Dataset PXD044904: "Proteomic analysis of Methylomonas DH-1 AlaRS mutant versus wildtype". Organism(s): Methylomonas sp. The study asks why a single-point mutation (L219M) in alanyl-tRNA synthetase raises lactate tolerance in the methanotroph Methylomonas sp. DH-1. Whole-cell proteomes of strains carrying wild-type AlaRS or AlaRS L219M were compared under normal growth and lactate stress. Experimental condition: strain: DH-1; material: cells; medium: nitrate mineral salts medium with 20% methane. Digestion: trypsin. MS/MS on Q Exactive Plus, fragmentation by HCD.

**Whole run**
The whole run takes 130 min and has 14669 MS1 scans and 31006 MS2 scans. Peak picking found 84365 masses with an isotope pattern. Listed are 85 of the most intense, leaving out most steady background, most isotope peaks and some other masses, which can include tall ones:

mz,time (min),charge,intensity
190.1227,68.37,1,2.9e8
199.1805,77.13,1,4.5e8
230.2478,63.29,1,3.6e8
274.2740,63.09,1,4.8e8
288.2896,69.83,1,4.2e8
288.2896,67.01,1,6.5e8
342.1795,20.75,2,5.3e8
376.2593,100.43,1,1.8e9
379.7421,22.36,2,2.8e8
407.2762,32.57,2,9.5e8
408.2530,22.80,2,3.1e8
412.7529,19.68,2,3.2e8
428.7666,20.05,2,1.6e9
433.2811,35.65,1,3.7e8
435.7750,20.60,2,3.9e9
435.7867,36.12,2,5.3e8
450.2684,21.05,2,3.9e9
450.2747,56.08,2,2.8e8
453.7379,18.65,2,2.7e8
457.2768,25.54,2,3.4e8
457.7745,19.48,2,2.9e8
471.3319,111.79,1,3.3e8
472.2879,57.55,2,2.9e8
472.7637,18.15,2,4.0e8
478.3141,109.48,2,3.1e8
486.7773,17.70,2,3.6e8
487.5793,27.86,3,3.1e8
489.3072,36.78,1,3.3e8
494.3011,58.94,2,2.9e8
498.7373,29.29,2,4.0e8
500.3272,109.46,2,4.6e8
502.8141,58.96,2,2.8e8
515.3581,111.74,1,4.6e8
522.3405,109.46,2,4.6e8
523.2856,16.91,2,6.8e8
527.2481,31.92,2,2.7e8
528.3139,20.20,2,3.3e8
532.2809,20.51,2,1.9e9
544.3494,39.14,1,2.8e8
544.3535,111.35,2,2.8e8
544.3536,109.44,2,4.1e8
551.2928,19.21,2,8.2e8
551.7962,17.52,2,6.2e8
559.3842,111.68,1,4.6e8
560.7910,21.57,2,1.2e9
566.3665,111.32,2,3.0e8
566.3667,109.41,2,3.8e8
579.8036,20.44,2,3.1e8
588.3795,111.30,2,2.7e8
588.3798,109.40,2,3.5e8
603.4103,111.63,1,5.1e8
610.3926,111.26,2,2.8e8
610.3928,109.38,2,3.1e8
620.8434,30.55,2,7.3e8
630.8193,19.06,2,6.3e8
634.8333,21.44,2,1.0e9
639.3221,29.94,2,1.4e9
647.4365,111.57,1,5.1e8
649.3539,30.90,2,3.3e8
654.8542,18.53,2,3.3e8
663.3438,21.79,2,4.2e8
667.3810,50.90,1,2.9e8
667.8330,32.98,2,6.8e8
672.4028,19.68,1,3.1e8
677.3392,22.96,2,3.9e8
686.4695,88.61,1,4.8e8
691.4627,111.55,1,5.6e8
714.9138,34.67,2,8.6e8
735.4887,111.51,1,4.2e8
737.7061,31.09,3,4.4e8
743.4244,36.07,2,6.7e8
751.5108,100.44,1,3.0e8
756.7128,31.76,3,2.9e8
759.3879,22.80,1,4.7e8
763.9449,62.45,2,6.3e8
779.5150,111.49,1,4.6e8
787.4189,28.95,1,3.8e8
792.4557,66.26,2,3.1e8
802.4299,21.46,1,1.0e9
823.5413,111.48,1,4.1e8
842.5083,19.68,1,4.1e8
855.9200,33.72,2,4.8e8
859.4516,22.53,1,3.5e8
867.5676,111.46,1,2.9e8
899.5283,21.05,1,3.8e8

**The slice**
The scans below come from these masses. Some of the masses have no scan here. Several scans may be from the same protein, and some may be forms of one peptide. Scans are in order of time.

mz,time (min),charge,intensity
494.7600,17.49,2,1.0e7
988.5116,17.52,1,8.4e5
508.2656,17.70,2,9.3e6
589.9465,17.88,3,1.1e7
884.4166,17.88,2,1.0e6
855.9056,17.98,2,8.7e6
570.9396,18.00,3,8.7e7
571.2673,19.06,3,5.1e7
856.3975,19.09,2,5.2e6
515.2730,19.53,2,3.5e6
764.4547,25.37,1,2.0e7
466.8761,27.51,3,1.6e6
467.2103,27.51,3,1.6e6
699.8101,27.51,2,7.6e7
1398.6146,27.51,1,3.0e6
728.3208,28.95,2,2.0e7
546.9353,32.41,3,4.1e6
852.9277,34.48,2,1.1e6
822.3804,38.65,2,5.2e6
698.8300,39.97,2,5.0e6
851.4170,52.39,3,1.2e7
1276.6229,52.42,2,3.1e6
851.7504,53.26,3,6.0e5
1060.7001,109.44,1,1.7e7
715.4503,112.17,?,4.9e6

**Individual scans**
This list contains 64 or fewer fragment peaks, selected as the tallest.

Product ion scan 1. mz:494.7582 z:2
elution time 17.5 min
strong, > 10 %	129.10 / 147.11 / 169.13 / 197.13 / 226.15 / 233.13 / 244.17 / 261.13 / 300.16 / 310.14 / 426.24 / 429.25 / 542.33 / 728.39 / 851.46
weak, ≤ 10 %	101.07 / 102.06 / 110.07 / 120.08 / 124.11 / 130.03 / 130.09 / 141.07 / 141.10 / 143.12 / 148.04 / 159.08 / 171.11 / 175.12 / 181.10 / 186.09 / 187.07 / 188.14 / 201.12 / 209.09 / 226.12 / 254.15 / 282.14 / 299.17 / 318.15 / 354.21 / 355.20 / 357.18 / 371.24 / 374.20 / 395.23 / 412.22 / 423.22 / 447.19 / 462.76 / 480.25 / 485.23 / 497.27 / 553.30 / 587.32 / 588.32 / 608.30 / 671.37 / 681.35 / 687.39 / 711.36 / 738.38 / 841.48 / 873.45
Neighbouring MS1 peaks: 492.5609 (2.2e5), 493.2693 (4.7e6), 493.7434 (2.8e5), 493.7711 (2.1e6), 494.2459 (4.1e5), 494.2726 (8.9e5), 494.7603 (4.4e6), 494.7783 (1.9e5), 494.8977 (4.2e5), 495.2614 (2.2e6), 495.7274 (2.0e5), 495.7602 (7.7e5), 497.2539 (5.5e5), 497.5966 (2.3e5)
Peptide: M(ox)LGEIGQPK - 0.99
Source protein: Pyrophosphate--fructose 6-phosphate 1-phosphotransferase (pfp, A0A177MYZ0, Methylomonas koyamae)
Marked peaks: y1 +K at 147.11 | y2 +P at 244.17 | y4 +GQ at 429.25 | y5 +I at 542.33 | y6 +E at 671.37 | y7 +G at 728.39 | y8 +L at 841.48 | b2 +M(ox)L at 261.13 | b3 +G at 318.15 | b4 +E at 447.19 | y1-H2O at 129.10 | y1-NH3 at 130.09 | y2-H2O at 226.15 | y3-H2O at 354.21 | y3-NH3 at 355.20 | y4-NH3 at 412.22 | y7-NH3 at 711.36 | b2-CH4SO at 197.13 | b3-CH4SO at 254.15 | b6-CH4SO at 553.30 | a2 at 233.13 | precursor-CH4SO++ at 462.76 | internal-LG-CO at 143.12 | internal-GE-CO at 159.08 | internal-LG at 171.11 | internal-GQ at 186.09 | internal-GE at 187.07 | internal-QP at 226.12 | internal-LGE-H2O at 282.14 | internal-IGQ at 299.17 | internal-LGE at 300.16 | internal-GEIG at 357.18 | immonium Q at 101.07 | immonium E at 102.06

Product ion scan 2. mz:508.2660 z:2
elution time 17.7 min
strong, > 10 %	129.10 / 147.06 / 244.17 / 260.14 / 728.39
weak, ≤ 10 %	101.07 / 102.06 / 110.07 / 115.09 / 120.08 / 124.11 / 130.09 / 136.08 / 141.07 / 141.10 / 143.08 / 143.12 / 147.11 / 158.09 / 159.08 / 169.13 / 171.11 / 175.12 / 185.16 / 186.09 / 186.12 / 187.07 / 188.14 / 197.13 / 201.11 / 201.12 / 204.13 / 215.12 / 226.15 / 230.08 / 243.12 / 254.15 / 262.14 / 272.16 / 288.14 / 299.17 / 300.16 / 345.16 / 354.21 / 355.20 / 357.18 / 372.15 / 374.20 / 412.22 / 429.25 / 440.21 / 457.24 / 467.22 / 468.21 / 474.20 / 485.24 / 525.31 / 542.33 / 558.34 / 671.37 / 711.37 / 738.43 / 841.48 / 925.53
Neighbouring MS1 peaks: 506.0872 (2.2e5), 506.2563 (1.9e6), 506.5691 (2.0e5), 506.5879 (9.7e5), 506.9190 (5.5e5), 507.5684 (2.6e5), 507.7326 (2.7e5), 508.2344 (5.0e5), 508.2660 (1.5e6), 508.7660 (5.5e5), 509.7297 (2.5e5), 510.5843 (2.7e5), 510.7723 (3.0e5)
Relative to scan 1, the neutral mass is about 27.02 Da heavier. Shared peaks include scan 1's y1, y2, y4, y5, y6, y7 and y8. Moved by the same mass: scan 1's b2 to 288.14, b3 to 345.16, b4 to 474.20.
Peptide: (carb)-MLGEIGQPK - 0.90
Source protein: Pyrophosphate--fructose 6-phosphate 1-phosphotransferase (pfp, A0A177MYZ0, Methylomonas koyamae)
Marked peaks: y1 +K at 147.11 | y2 +P at 244.17 | y4 +GQ at 429.25 | y5 +I at 542.33 | y6 +E at 671.37 | y7 +G at 728.39 | y8 +L at 841.48 | b2 +(carb)-ML at 288.14 | b3 +G at 345.16 | b4 +E at 474.20 | y1-H2O at 129.10 | y1-NH3 at 130.09 | y2-H2O at 226.15 | y3-H2O at 354.21 | y3-NH3 at 355.20 | y4-NH3 at 412.22 | y5-NH3 at 525.31 | y7-NH3 at 711.37 | a1 at 147.06 | a2 at 260.14 | internal-LG-CO at 143.12 | internal-GQ-CO at 158.09 | internal-GE-CO at 159.08 | internal-LG at 171.11 | internal-GQ at 186.09 | internal-GE at 187.07 | internal-IGQ at 299.17 | internal-LGE at 300.16 | internal-GEIG at 357.18 | immonium Q at 101.07 | immonium E at 102.06

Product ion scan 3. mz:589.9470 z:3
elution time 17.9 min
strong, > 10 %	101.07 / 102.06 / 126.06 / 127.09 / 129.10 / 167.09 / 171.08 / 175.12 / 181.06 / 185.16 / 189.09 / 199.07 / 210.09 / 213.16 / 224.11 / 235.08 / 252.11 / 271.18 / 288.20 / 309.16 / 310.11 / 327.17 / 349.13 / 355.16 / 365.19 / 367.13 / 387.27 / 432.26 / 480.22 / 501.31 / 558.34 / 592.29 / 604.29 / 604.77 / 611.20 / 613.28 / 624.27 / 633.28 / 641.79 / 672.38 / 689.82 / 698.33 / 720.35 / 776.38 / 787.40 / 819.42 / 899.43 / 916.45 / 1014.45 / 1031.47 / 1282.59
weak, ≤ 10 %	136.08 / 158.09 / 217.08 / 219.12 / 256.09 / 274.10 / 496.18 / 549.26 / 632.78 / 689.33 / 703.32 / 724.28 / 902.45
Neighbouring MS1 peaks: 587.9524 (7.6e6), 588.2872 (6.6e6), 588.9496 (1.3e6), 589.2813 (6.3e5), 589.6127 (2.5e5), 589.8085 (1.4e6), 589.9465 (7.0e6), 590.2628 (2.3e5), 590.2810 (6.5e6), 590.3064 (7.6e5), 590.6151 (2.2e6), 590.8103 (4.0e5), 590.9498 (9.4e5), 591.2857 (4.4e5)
Peptide: ESGVIGH(cam)DEDNGNVLR - 0.90
Source protein: Pyrophosphate--fructose 6-phosphate 1-phosphotransferase (pfp, A0A177MYZ0, Methylomonas koyamae)
Marked peaks: y1 +R at 175.12 | y2 +L at 288.20 | y3 +V at 387.27 | y4 +N at 501.31 | y5 +G at 558.34 | y6 +N at 672.38 | y7 +D at 787.40 | y8 +E at 916.45 | y9 +D at 1031.47 | y10++ +H(cam) at 613.28 | y11 +G at 1282.59 | y11++ at 641.79 | y12++ +I at 698.33 | y14++ +GV at 776.38 | b2 +ES at 217.08 | b3 +G at 274.10 | y1-NH3 at 158.09 | y2-NH3 at 271.18 | y8-NH3 at 899.43 | y9-NH3 at 1014.45 | y10-NH3++ at 604.77 | y11-H2O++ at 632.78 | y11-NH3++ at 633.28 | y12-H2O++ at 689.33 | y12-NH3++ at 689.82 | b2-H2O at 199.07 | b3-H2O at 256.09 | b4-H2O at 355.16 | a1 at 102.06 | a2 at 189.09 | internal-VI-CO at 185.16 | internal-VI at 213.16 | internal-GH(cam)-CO at 224.11 | internal-GH(cam) at 252.11 | internal-H(cam)D at 310.11 | internal-IGH(cam) at 365.19 | internal-GH(cam)D at 367.13 | internal-IGH(cam)D at 480.22 | internal-GH(cam)DE at 496.18

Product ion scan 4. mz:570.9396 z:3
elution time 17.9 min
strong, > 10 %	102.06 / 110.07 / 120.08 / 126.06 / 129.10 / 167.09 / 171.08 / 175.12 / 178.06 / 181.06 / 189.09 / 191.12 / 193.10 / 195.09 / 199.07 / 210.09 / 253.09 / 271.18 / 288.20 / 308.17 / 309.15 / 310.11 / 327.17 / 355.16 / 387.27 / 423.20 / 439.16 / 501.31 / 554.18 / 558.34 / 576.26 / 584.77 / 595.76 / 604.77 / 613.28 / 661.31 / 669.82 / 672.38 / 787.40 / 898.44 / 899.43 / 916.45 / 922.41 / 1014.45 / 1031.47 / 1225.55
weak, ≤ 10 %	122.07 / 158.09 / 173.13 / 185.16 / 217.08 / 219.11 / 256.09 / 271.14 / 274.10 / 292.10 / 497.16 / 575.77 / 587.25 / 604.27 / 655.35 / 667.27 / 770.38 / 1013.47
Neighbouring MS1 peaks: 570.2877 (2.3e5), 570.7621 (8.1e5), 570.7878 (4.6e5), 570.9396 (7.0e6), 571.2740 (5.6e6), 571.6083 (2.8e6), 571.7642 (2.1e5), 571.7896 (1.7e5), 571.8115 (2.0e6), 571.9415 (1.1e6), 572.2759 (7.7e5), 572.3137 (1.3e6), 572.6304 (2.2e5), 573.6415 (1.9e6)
Against scan 3, this peptide measures about 57.02 Da lighter. The peaks in common include that scan's y2, y3, y4, y5, y6, y7, y8 and y9. Shifted by that mass, divided by the ion's charge: that scan's y10++ to 584.77, y11 to 1225.55, y11++ to 613.28, y12++ to 669.82.
Peptide: ESGVIGHDEDNGNVLR - 0.99
Source protein: Pyrophosphate--fructose 6-phosphate 1-phosphotransferase (pfp, A0A177MYZ0, Methylomonas koyamae)
Marked peaks: y1 +R at 175.12 | y2 +L at 288.20 | y3 +V at 387.27 | y4 +N at 501.31 | y5 +G at 558.34 | y6 +N at 672.38 | y7 +D at 787.40 | y8 +E at 916.45 | y9 +D at 1031.47 | y10++ +H at 584.77 | y11 +G at 1225.55 | y11++ at 613.28 | y12++ +I at 669.82 | b2 +ES at 217.08 | b3 +G at 274.10 | y1-NH3 at 158.09 | y2-NH3 at 271.18 | y6-NH3 at 655.35 | y7-NH3 at 770.38 | y8-H2O at 898.44 | y8-NH3 at 899.43 | y9-H2O at 1013.47 | y9-NH3 at 1014.45 | y10-H2O++ at 575.77 | y10-NH3++ at 576.26 | y11-H2O++ at 604.27 | y11-NH3++ at 604.77 | y12-NH3++ at 661.31 | b2-H2O at 199.07 | b3-H2O at 256.09 | b4-H2O at 355.16 | a1 at 102.06 | a2 at 189.09 | internal-GH-CO at 167.09 | internal-GH at 195.09 | internal-HD at 253.09 | internal-GNV at 271.14 | internal-IGH at 308.17 | internal-GHD at 310.11 | internal-IGHD at 423.20 | internal-GHDE at 439.16 | internal-HDED at 497.16 | immonium H at 110.07

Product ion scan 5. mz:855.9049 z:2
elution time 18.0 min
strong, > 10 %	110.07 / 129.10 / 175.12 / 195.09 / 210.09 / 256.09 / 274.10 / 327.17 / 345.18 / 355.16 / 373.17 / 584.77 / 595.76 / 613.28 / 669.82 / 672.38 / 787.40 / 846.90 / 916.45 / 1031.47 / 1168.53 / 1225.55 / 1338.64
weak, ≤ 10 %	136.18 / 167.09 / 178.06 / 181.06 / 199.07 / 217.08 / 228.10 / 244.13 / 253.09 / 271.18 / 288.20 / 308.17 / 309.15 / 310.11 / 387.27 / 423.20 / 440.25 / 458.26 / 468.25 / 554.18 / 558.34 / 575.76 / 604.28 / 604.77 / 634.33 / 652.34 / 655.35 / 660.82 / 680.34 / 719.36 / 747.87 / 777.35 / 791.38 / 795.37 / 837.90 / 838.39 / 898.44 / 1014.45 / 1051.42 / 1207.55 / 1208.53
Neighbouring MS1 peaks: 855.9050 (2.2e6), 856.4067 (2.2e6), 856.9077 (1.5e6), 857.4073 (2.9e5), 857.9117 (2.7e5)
The same neutral mass as scan 4, in a different charge state and at about the same time. Recurring here: that scan's y6, y7, y8, y9, y10++, y11, y11++ and y12++.
Peptide: ESGVIGHDEDNGNVLR - 0.99
Source protein: Pyrophosphate--fructose 6-phosphate 1-phosphotransferase (pfp, A0A177MYZ0, Methylomonas koyamae)
Marked peaks: y1 +R at 175.12 | y2 +L at 288.20 | y3 +V at 387.27 | y5 +GN at 558.34 | y6 +N at 672.38 | y7 +D at 787.40 | y8 +E at 916.45 | y9 +D at 1031.47 | y10 +H at 1168.53 | y10++ at 584.77 | y11 +G at 1225.55 | y11++ at 613.28 | y12 +I at 1338.64 | y12++ at 669.82 | y13++ +V at 719.36 | y14++ +G at 747.87 | y15++ +S at 791.38 | b2 +ES at 217.08 | b3 +G at 274.10 | b4 +V at 373.17 | b7 +IGH at 680.34 | b8 +D at 795.37 | y2-NH3 at 271.18 | y6-NH3 at 655.35 | y8-H2O at 898.44 | y9-NH3 at 1014.45 | y10-H2O++ at 575.76 | y11-H2O at 1207.55 | y11-NH3 at 1208.53 | y11-H2O++ at 604.28 | y11-NH3++ at 604.77 | y12-H2O++ at 660.82 | b2-H2O at 199.07 | b3-H2O at 256.09 | b4-H2O at 355.16 | b5-H2O at 468.25 | b8-H2O at 777.35 | a4 at 345.18 | a7 at 652.34 | precursor-H2O++ at 846.90 | internal-GH-CO at 167.09 | internal-GH at 195.09 | internal-SGV at 244.13 | internal-HD at 253.09 | internal-IGH at 308.17 | internal-GHD at 310.11 | internal-IGHD at 423.20 | immonium H at 110.07

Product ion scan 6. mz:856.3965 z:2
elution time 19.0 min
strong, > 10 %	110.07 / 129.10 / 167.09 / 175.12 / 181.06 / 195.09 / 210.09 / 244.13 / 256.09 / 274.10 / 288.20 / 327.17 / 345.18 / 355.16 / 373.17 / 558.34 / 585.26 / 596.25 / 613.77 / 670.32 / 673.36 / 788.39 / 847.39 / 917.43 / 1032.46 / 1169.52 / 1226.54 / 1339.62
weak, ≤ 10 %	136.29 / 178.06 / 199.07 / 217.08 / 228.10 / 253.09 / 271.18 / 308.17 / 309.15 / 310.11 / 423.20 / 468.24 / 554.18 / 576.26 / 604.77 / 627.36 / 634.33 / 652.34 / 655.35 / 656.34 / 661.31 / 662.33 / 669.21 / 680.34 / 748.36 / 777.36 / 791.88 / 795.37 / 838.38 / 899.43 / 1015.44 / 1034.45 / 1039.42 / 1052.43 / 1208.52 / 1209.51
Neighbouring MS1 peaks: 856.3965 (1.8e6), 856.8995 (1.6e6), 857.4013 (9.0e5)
Relative to scan 4, this peptide measures about 0.98 Da heavier. Recurring here: that scan's b2, b3, y1, y2 and y5. Moved by the same mass, divided by the ion's charge: that scan's y6 to 673.36, y7 to 788.39, y8 to 917.43, y9 to 1032.46, y10++ to 585.26.
Peptide: ESGVIGHDEDN(deam)GNVLR - 0.99
Source protein: Pyrophosphate--fructose 6-phosphate 1-phosphotransferase (pfp, A0A177MYZ0, Methylomonas koyamae)
Marked peaks: y1 +R at 175.12 | y2 +L at 288.20 | y5 +GNV at 558.34 | y6 +N(deam) at 673.36 | y7 +D at 788.39 | y8 +E at 917.43 | y9 +D at 1032.46 | y10 +H at 1169.52 | y10++ at 585.26 | y11 +G at 1226.54 | y11++ at 613.77 | y12 +I at 1339.62 | y12++ at 670.32 | y14++ +GV at 748.36 | y15++ +S at 791.88 | b2 +ES at 217.08 | b3 +G at 274.10 | b4 +V at 373.17 | b7 +IGH at 680.34 | b8 +D at 795.37 | b10 +ED at 1039.42 | y2-NH3 at 271.18 | y6-NH3 at 656.34 | y8-H2O at 899.43 | y10-H2O++ at 576.26 | y11-H2O at 1208.52 | y11-NH3 at 1209.51 | y11-H2O++ at 604.77 | y12-H2O++ at 661.31 | b2-H2O at 199.07 | b3-H2O at 256.09 | b4-H2O at 355.16 | b5-H2O at 468.24 | b7-H2O at 662.33 | b8-H2O at 777.36 | a4 at 345.18 | a7 at 652.34 | precursor-H2O++ at 847.39 | internal-GH-CO at 167.09 | internal-GH at 195.09 | internal-SGV at 244.13 | internal-HD at 253.09 | internal-IGH at 308.17 | internal-GHD at 310.11 | internal-IGHD at 423.20 | immonium H at 110.07

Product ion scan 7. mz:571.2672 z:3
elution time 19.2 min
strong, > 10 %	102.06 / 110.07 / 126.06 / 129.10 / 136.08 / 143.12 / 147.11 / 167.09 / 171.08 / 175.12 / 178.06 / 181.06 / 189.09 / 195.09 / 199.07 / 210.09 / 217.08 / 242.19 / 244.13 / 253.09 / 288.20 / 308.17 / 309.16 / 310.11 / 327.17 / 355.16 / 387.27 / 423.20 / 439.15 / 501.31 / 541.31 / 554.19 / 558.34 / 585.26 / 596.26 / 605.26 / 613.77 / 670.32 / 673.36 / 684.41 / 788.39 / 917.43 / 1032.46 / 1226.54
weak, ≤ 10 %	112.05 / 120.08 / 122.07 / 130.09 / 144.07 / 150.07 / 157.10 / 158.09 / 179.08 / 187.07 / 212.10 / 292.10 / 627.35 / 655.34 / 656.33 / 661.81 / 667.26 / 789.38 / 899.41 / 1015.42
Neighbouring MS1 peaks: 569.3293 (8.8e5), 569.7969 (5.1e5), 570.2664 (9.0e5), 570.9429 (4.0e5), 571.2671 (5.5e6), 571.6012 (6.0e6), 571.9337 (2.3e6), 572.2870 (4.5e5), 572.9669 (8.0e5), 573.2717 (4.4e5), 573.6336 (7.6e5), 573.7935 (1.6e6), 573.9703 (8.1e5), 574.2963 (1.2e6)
Same neutral mass as scan 6, in a different charge state and at about the same time. The peaks in common include scan 6's y6, y7, y8, y9, y10++, y11, y11++ and y12++.
Peptide: ESGVIGHDEDN(deam)GNVLR - 0.99
Source protein: Pyrophosphate--fructose 6-phosphate 1-phosphotransferase (pfp, A0A177MYZ0, Methylomonas koyamae)
Marked peaks: y1 +R at 175.12 | y2 +L at 288.20 | y3 +V at 387.27 | y4 +N at 501.31 | y5 +G at 558.34 | y6 +N(deam) at 673.36 | y7 +D at 788.39 | y8 +E at 917.43 | y9 +D at 1032.46 | y10++ +H at 585.26 | y11 +G at 1226.54 | y11++ at 613.77 | y12++ +I at 670.32 | b2 +ES at 217.08 | y1-NH3 at 158.09 | y5-NH3 at 541.31 | y6-NH3 at 656.33 | y9-NH3 at 1015.42 | y11-NH3++ at 605.26 | y12-NH3++ at 661.81 | b2-H2O at 199.07 | b4-H2O at 355.16 | a1 at 102.06 | a2 at 189.09 | internal-GV-CO at 129.10 | internal-GV at 157.10 | internal-GH-CO at 167.09 | internal-GH at 195.09 | internal-SGV at 244.13 | internal-HD at 253.09 | internal-IGH at 308.17 | internal-GHD at 310.11 | internal-IGHD at 423.20 | internal-GHDE at 439.15 | immonium H at 110.07

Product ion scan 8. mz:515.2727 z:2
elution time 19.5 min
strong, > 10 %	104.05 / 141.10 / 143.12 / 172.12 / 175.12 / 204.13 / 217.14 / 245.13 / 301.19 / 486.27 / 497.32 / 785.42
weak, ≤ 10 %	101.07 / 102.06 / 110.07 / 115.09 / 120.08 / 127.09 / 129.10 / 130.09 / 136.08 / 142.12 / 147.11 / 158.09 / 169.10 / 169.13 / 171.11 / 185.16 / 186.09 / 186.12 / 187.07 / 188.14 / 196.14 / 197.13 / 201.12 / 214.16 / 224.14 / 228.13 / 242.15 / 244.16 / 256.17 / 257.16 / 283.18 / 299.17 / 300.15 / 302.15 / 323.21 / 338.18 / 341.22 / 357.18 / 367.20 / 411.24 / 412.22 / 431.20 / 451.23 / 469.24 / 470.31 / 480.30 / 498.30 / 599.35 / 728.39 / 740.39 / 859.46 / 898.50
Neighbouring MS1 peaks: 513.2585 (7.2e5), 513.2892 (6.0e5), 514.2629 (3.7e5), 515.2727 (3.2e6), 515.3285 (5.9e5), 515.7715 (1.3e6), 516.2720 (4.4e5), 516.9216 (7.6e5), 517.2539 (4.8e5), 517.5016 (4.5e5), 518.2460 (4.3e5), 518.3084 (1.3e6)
Peptide: unassigned

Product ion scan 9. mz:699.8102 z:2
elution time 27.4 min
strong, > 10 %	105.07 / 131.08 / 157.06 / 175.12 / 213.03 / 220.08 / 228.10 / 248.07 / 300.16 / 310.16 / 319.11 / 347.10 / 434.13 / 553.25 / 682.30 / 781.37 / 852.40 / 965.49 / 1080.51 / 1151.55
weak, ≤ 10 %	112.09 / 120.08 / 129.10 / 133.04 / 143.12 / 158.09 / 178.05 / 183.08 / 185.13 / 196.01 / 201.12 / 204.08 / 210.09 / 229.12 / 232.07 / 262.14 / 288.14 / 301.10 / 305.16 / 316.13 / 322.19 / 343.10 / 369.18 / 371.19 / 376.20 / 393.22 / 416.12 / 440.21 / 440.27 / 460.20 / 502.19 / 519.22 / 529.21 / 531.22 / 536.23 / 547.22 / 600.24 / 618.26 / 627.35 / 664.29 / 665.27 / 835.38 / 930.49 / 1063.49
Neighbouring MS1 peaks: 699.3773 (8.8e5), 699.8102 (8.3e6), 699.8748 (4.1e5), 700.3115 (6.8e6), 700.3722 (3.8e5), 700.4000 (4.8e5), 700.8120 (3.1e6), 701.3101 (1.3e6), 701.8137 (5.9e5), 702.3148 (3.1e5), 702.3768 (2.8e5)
Peptide: SC(cam)ADLAVEC(cam)AFR - 0.99
Source protein: Pyrophosphate--fructose 6-phosphate 1-phosphotransferase (pfp, A0A177MYZ0, Methylomonas koyamae)
Marked peaks: y1 +R at 175.12 | y2 +F at 322.19 | y3 +A at 393.22 | y4 +C(cam) at 553.25 | y5 +E at 682.30 | y6 +V at 781.37 | y7 +A at 852.40 | y8 +L at 965.49 | y9 +D at 1080.51 | y10 +A at 1151.55 | b2 +SC(cam) at 248.07 | b3 +A at 319.11 | b4 +D at 434.13 | b5 +L at 547.22 | b6 +A at 618.26 | y1-NH3 at 158.09 | y2-NH3 at 305.16 | y3-NH3 at 376.20 | y4-NH3 at 536.23 | y5-H2O at 664.29 | y5-NH3 at 665.27 | y7-NH3 at 835.38 | y9-NH3 at 1063.49 | b3-H2O at 301.10 | b4-H2O at 416.12 | b5-H2O at 529.21 | b6-H2O at 600.24 | a2 at 220.08 | a5 at 519.22 | internal-LA at 185.13 | internal-DL-CO at 201.12 | internal-C(cam)A-CO at 204.08 | internal-DL at 229.12 | internal-C(cam)A at 232.07 | internal-ADL at 300.16 | internal-C(cam)AD at 347.10 | internal-ADLA at 371.19 | immonium R-NH3 at 112.09 | immonium F at 120.08 | immonium C(cam) at 133.04

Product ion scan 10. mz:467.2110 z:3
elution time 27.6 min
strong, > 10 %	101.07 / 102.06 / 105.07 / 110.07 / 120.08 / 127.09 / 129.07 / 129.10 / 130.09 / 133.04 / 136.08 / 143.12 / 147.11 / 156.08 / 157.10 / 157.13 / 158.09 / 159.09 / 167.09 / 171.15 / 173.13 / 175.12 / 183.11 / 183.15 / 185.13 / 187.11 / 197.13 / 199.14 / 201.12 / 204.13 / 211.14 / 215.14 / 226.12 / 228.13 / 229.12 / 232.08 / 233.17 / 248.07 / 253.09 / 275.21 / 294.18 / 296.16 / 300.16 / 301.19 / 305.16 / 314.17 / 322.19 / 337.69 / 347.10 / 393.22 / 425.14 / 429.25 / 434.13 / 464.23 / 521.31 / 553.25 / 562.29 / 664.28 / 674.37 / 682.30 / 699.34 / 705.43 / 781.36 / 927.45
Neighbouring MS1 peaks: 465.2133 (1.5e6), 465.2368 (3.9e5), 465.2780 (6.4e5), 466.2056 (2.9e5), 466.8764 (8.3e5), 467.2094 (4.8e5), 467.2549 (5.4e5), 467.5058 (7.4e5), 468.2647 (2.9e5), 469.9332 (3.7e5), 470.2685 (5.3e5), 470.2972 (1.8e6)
Peptide: SC(cam)ADLAVEC(cam)AFR isolated at M+1 - 0.99
Source protein: Pyrophosphate--fructose 6-phosphate 1-phosphotransferase (pfp, A0A177MYZ0, Methylomonas koyamae)
Marked peaks: y1 +R at 175.12 | y2 +F at 322.19 | y3 +A at 393.22 | y4 +C(cam) at 553.25 | y5 +E at 682.30 | y6 +V at 781.36 | b2 +SC(cam) at 248.07 | b4 +AD at 434.13 | y1-NH3 at 158.09 | y2-NH3 at 305.16 | y5-H2O at 664.28 | internal-ADL at 300.16 | internal-C(cam)AD at 347.10 | immonium E at 102.06 | immonium F at 120.08 | immonium C(cam) at 133.04

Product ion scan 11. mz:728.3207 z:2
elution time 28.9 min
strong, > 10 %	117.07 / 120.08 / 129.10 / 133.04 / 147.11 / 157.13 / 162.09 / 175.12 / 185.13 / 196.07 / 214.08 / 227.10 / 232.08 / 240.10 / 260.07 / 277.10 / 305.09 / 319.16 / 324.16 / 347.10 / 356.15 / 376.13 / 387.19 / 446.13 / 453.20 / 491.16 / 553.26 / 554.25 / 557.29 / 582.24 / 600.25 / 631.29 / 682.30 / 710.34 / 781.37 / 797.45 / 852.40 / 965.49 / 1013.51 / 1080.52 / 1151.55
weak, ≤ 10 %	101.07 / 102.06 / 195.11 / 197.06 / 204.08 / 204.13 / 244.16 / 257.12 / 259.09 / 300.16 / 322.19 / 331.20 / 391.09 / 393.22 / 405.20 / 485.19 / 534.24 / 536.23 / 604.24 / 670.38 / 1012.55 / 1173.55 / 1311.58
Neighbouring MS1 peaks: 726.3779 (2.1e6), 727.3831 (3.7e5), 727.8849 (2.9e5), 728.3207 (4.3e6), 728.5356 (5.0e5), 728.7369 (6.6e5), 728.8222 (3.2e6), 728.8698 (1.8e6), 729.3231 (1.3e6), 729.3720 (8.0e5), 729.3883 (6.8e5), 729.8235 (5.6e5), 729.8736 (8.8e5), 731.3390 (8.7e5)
Relative to scan 9, the neutral mass is about 57.02 Da heavier. The peaks in common include that scan's y3, y4, y5, y6, y7, y8, y9 and y10. Shifted by that mass: scan 9's b2 to 305.09, b3 to 376.13, b4 to 491.16, b5 to 604.24.
Peptide: (cam)-SC(cam)ADLAVEC(cam)AFR - 0.85
Source protein: Pyrophosphate--fructose 6-phosphate 1-phosphotransferase (pfp, A0A177MYZ0, Methylomonas koyamae)
Marked peaks: y1 +R at 175.12 | y2 +F at 322.19 | y3 +A at 393.22 | y4 +C(cam) at 553.26 | y5 +E at 682.30 | y6 +V at 781.37 | y7 +A at 852.40 | y8 +L at 965.49 | y9 +D at 1080.52 | y10 +A at 1151.55 | y11 +C(cam) at 1311.58 | b2 +(cam)-SC(cam) at 305.09 | b3 +A at 376.13 | b4 +D at 491.16 | b5 +L at 604.24 | y4-NH3 at 536.23 | a1 at 117.07 | a2 at 277.10 | internal-LA-CO at 157.13 | internal-LA at 185.13 | internal-C(cam)A-CO at 204.08 | internal-C(cam)A at 232.08 | internal-ADL at 300.16 | internal-C(cam)AD at 347.10 | immonium E at 102.06 | immonium F at 120.08 | immonium C(cam) at 133.04

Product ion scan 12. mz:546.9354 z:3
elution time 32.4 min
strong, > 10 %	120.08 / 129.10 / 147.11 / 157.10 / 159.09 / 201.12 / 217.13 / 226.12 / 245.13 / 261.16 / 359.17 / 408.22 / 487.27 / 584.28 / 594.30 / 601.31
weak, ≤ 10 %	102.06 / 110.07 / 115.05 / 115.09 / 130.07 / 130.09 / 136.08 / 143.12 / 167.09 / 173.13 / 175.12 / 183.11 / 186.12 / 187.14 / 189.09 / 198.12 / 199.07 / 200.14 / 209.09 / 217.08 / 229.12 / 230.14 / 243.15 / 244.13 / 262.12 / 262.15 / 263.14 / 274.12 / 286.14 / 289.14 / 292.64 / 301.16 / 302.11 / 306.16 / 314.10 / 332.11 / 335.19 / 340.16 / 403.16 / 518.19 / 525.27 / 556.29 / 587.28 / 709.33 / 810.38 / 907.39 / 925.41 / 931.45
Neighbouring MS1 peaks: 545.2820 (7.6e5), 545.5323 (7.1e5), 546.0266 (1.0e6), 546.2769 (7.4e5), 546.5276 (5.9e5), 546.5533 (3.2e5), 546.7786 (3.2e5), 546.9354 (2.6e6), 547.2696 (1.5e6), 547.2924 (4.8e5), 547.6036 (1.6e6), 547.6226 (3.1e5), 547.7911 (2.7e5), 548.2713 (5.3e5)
Peptide: GGKPFNIDTDWFNK - 0.99
Source protein: Pyrophosphate--fructose 6-phosphate 1-phosphotransferase (pfp, A0A177MYZ0, Methylomonas koyamae)
Marked peaks: y1 +K at 147.11 | y2 +N at 261.16 | y3 +F at 408.22 | y4 +W at 594.30 | y5 +D at 709.33 | y6 +T at 810.38 | y7 +D at 925.41 | b2 +GG at 115.05 | b3 +K at 243.15 | b5 +PF at 487.27 | b6 +N at 601.31 | b6++ at 301.16 | y1-H2O at 129.10 | y1-NH3 at 130.09 | y2-NH3 at 244.13 | y7-H2O at 907.39 | b3-NH3 at 226.12 | b6-NH3 at 584.28 | b6-NH3++ at 292.64 | internal-GK at 186.12 | internal-DT-CO at 189.09 | internal-DT-H2O at 199.07 | internal-ID-CO at 201.12 | internal-DT at 217.08 | internal-PF-CO at 217.13 | internal-ID at 229.12 | internal-PF at 245.13 | internal-FN at 262.12 | internal-DW-CO at 274.12 | internal-DW at 302.11 | internal-DTD-H2O at 314.10 | internal-DTD at 332.11 | internal-PFN at 359.17 | internal-TDW at 403.16 | internal-DTDW at 518.19 | internal-PFNID at 587.28 | immonium F at 120.08 | immonium W at 159.09

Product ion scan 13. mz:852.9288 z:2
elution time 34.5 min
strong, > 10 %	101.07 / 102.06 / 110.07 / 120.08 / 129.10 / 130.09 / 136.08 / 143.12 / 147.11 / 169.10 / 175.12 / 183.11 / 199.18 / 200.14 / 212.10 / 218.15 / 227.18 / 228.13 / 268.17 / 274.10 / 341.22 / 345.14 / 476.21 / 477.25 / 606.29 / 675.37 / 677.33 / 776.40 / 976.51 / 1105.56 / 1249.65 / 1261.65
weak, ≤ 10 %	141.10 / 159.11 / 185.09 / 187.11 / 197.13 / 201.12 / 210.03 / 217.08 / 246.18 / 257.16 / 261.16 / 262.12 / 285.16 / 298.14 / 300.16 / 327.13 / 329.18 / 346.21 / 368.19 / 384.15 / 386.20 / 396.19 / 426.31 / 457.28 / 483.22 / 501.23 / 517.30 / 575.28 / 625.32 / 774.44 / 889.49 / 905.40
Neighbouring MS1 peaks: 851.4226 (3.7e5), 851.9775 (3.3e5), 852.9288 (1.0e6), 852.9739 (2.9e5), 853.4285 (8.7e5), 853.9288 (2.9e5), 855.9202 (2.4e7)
Peptide: VSEGAGVESIVAEMQAK - 0.99
Source protein: Pyrophosphate--fructose 6-phosphate 1-phosphotransferase (pfp, A0A177MYZ0, Methylomonas koyamae)
Marked peaks: y1 +K at 147.11 | y2 +A at 218.15 | y3 +Q at 346.21 | y4 +M at 477.25 | y5 +E at 606.29 | y6 +A at 677.33 | y7 +V at 776.40 | y8 +I at 889.49 | y9 +S at 976.51 | y10 +E at 1105.56 | y12 +GV at 1261.65 | b2 +VS at 187.11 | b6 at 501.23 | y1-H2O at 129.10 | y1-NH3 at 130.09 | y2-H2O at 200.14 | y2-NH3 at 201.12 | y3-NH3 at 329.18 | b2-H2O at 169.10 | b3-H2O at 298.14 | b6-H2O at 483.22 | a2 at 159.11 | internal-AGV at 228.13 | internal-SEG at 274.10 | internal-GAGV at 285.16 | internal-VAE at 300.16 | internal-SEGA at 345.14 | immonium Q at 101.07 | immonium E at 102.06

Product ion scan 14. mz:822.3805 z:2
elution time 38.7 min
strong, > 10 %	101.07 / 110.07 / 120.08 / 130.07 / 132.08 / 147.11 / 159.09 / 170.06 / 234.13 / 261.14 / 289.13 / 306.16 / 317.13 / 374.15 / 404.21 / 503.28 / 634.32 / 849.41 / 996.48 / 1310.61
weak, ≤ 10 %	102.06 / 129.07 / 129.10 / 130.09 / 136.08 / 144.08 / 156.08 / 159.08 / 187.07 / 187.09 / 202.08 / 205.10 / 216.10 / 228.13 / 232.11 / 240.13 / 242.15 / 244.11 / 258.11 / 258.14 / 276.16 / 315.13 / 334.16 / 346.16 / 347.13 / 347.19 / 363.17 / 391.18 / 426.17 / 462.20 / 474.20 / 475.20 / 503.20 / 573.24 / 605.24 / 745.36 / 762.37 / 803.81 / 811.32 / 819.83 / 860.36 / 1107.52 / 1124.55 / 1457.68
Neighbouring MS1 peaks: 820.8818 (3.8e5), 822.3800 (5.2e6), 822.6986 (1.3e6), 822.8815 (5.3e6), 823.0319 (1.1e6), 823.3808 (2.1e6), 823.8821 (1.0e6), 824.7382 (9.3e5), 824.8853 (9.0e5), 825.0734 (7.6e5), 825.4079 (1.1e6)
Peptide: WFGEQFSQMVGAEK - 0.99
Source protein: Pyrophosphate--fructose 6-phosphate 1-phosphotransferase (pfp, A0A177MYZ0, Methylomonas koyamae)
Marked peaks: y1 +K at 147.11 | y2 +E at 276.16 | y3 +A at 347.19 | y4 +G at 404.21 | y5 +V at 503.28 | y6 +M at 634.32 | y8 +SQ at 849.41 | y9 +F at 996.48 | y10 +Q at 1124.55 | y12 +GE at 1310.61 | y13 +F at 1457.68 | b2 +WF at 334.16 | b3 +G at 391.18 | y1-H2O at 129.10 | y1-NH3 at 130.09 | y2-H2O at 258.14 | y10-NH3 at 1107.52 | a2 at 306.16 | internal-GA at 129.07 | internal-GE-CO at 159.08 | internal-GE at 187.07 | internal-FG at 205.10 | internal-SQ at 216.10 | internal-VGA at 228.13 | internal-EQ at 258.11 | internal-GEQ at 315.13 | internal-QFS at 363.17 | internal-FGEQ at 462.20 | immonium Q at 101.07 | immonium E at 102.06 | immonium F at 120.08 | immonium W at 159.09

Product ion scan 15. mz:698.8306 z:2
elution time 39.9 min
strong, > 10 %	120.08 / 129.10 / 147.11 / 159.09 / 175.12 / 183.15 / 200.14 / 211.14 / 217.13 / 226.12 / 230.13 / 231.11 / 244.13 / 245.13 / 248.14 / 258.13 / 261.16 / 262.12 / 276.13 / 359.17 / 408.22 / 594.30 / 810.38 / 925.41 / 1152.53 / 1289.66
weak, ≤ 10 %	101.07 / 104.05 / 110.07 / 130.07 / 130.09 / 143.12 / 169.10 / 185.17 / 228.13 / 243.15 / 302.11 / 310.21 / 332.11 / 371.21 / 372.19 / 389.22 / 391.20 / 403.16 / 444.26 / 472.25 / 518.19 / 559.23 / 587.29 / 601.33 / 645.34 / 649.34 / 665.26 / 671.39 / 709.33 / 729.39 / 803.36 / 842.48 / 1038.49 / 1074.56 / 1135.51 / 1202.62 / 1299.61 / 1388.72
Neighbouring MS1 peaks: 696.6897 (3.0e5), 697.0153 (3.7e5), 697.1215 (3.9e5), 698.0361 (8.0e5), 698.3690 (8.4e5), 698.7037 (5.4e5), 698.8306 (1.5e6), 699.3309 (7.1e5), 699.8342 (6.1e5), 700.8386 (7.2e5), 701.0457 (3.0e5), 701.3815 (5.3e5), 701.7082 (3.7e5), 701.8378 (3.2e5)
Relative to scan 12, the neutral mass is about 242.14 Da lighter. The peaks in common include scan 12's y1, y2, y3, y4, y5, y6 and y7. Moved by the same mass: that scan's b5 to 245.13 (b2 here), b6 to 359.17 (b3 here).
Peptide: PFNIDTDWFNK - 0.99
Source protein: Pyrophosphate--fructose 6-phosphate 1-phosphotransferase (pfp, A0A177MYZ0, Methylomonas koyamae)
Marked peaks: y1 +K at 147.11 | y2 +N at 261.16 | y3 +F at 408.22 | y4 +W at 594.30 | y5 +D at 709.33 | y6 +T at 810.38 | y7 +D at 925.41 | y8 +I at 1038.49 | y9 +N at 1152.53 | y10 +F at 1299.61 | b2 +PF at 245.13 | b3 +N at 359.17 | b4 +I at 472.25 | b5 +D at 587.29 | b7 +TD at 803.36 | y1-H2O at 129.10 | y1-NH3 at 130.09 | y2-H2O at 243.15 | y2-NH3 at 244.13 | y3-NH3 at 391.20 | y9-NH3 at 1135.51 | a2 at 217.13 | a4 at 444.26 | internal-NI-CO at 200.14 | internal-NI at 228.13 | internal-FN at 262.12 | internal-DW at 302.11 | internal-DTD at 332.11 | internal-TDW at 403.16 | internal-DTDW at 518.19 | immonium F at 120.08 | immonium W at 159.09

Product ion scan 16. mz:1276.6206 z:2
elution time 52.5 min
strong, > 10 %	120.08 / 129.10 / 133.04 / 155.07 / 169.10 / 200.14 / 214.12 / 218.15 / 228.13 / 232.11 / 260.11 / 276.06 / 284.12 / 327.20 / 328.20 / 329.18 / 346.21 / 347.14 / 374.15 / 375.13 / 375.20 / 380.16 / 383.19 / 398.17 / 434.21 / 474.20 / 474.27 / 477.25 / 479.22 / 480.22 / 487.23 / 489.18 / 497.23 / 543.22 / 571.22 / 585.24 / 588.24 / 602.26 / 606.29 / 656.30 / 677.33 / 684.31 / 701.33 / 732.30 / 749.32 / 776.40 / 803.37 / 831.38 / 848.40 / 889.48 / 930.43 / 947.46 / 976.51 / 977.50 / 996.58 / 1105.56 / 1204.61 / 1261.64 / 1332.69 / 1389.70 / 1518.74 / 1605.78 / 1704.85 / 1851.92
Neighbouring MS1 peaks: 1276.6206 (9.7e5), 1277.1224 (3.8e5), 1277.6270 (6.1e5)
Against scan 13, this peptide measures about 847.38 Da heavier. Shared peaks include scan 13's y4, y5, y6, y7, y8, y9, y10 and y12.
Peptide: VDC(cam)VNIFVSEGAGVESIVAEMQAK - 0.99
Source protein: Pyrophosphate--fructose 6-phosphate 1-phosphotransferase (pfp, A0A177MYZ0, Methylomonas koyamae)
Marked peaks: y2 +AK at 218.15 | y3 +Q at 346.21 | y4 +M at 477.25 | y5 +E at 606.29 | y6 +A at 677.33 | y7 +V at 776.40 | y8 +I at 889.48 | y9 +S at 976.51 | y10 +E at 1105.56 | y12 +GV at 1261.64 | y13 +A at 1332.69 | y14 +G at 1389.70 | y15 +E at 1518.74 | y16 +S at 1605.78 | y17 +V at 1704.85 | y18 +F at 1851.92 | b3 +VDC(cam) at 375.13 | b4 +V at 474.20 | b5 +N at 588.24 | b6 +I at 701.33 | b7 +F at 848.40 | b8 +V at 947.46 | y1-H2O at 129.10 | y2-H2O at 200.14 | y3-H2O at 328.20 | y3-NH3 at 329.18 | b5-NH3 at 571.22 | b6-NH3 at 684.31 | b7-NH3 at 831.38 | b8-NH3 at 930.43 | a3 at 347.14 | internal-VN at 214.12 | internal-NI at 228.13 | internal-C(cam)V-CO at 232.11 | internal-C(cam)V at 260.11 | internal-DC(cam) at 276.06 | internal-VNI at 327.20 | internal-C(cam)VN at 374.15 | internal-NIF at 375.20 | internal-VNIF at 474.27 | internal-C(cam)VNI at 487.23 | internal-DC(cam)VN at 489.18 | immonium F at 120.08 | immonium C(cam) at 133.04

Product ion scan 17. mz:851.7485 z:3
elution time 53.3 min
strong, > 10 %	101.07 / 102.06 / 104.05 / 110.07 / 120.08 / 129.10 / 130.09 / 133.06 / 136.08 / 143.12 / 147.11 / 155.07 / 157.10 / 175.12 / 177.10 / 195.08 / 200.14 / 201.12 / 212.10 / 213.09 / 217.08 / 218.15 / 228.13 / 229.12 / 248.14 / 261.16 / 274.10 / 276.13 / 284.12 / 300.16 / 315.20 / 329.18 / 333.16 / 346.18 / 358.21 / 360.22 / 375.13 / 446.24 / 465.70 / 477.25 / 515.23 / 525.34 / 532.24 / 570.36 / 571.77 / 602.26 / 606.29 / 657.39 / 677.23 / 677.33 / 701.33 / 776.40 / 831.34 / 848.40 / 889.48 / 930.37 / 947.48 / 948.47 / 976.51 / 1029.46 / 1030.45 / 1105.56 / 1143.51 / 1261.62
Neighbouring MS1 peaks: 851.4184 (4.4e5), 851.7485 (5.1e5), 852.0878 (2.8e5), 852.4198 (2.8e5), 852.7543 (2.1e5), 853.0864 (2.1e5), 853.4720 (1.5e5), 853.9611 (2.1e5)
Peptide: VDC(cam)VNIFVSEGAGVESIVAEMQAK isolated at M+1 - 0.99
Source protein: Pyrophosphate--fructose 6-phosphate 1-phosphotransferase (pfp, A0A177MYZ0, Methylomonas koyamae)
Marked peaks: y1 +K at 147.11 | y2 +A at 218.15 | y4 +MQ at 477.25 | y5 +E at 606.29 | y6 +A at 677.33 | y7 +V at 776.40 | y8 +I at 889.48 | y9 +S at 976.51 | y10 +E at 1105.56 | b3 +VDC(cam) at 375.13 | b6 +VNI at 701.33 | b7 +F at 848.40 | b8 +V at 947.48 | y1-H2O at 129.10 | y1-NH3 at 130.09 | y2-H2O at 200.14 | y2-NH3 at 201.12 | y3-NH3 at 329.18 | internal-AGV at 228.13 | internal-SEG at 274.10 | internal-VAE at 300.16 | immonium Q at 101.07 | immonium E at 102.06 | immonium M at 104.05 | immonium F at 120.08

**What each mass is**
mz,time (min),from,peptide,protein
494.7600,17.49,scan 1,M(ox)LGEIGQPK,pfp
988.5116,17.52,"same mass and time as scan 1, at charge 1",M(ox)LGEIGQPK,pfp
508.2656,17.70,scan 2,(carb)-MLGEIGQPK,pfp
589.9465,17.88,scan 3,ESGVIGH(cam)DEDNGNVLR,pfp
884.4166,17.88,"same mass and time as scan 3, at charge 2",ESGVIGH(cam)DEDNGNVLR,pfp
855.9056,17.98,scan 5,ESGVIGHDEDNGNVLR,pfp
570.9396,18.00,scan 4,ESGVIGHDEDNGNVLR,pfp
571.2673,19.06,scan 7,ESGVIGHDEDN(deam)GNVLR,pfp
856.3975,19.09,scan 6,ESGVIGHDEDN(deam)GNVLR,pfp
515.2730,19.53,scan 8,no label,-
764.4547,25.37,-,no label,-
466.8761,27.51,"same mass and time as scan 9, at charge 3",SC(cam)ADLAVEC(cam)AFR,pfp
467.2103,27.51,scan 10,SC(cam)ADLAVEC(cam)AFR isolated at M+1,pfp
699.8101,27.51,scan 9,SC(cam)ADLAVEC(cam)AFR,pfp
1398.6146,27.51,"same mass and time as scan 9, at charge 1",SC(cam)ADLAVEC(cam)AFR,pfp
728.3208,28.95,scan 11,(cam)-SC(cam)ADLAVEC(cam)AFR,pfp
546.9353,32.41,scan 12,GGKPFNIDTDWFNK,pfp
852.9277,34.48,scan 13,VSEGAGVESIVAEMQAK,pfp
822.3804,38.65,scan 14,WFGEQFSQMVGAEK,pfp
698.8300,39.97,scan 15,PFNIDTDWFNK,pfp
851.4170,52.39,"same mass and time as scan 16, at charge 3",VDC(cam)VNIFVSEGAGVESIVAEMQAK,pfp
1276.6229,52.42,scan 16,VDC(cam)VNIFVSEGAGVESIVAEMQAK,pfp
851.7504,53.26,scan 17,VDC(cam)VNIFVSEGAGVESIVAEMQAK isolated at M+1,pfp
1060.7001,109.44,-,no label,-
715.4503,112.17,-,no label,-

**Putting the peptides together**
- Scans 1, 2, 3, 4, 5, 6, 7, 9, 10, 11, 12, 13, 14, 15, 16 and 17: 8 peptides of Pyrophosphate--fructose 6-phosphate 1-phosphotransferase (pfp, A0A177MYZ0, Methylomonas koyamae). These scans cover residues 259-282, 304-317, 342-353, 355-370 and 379-401 of its 409 residues.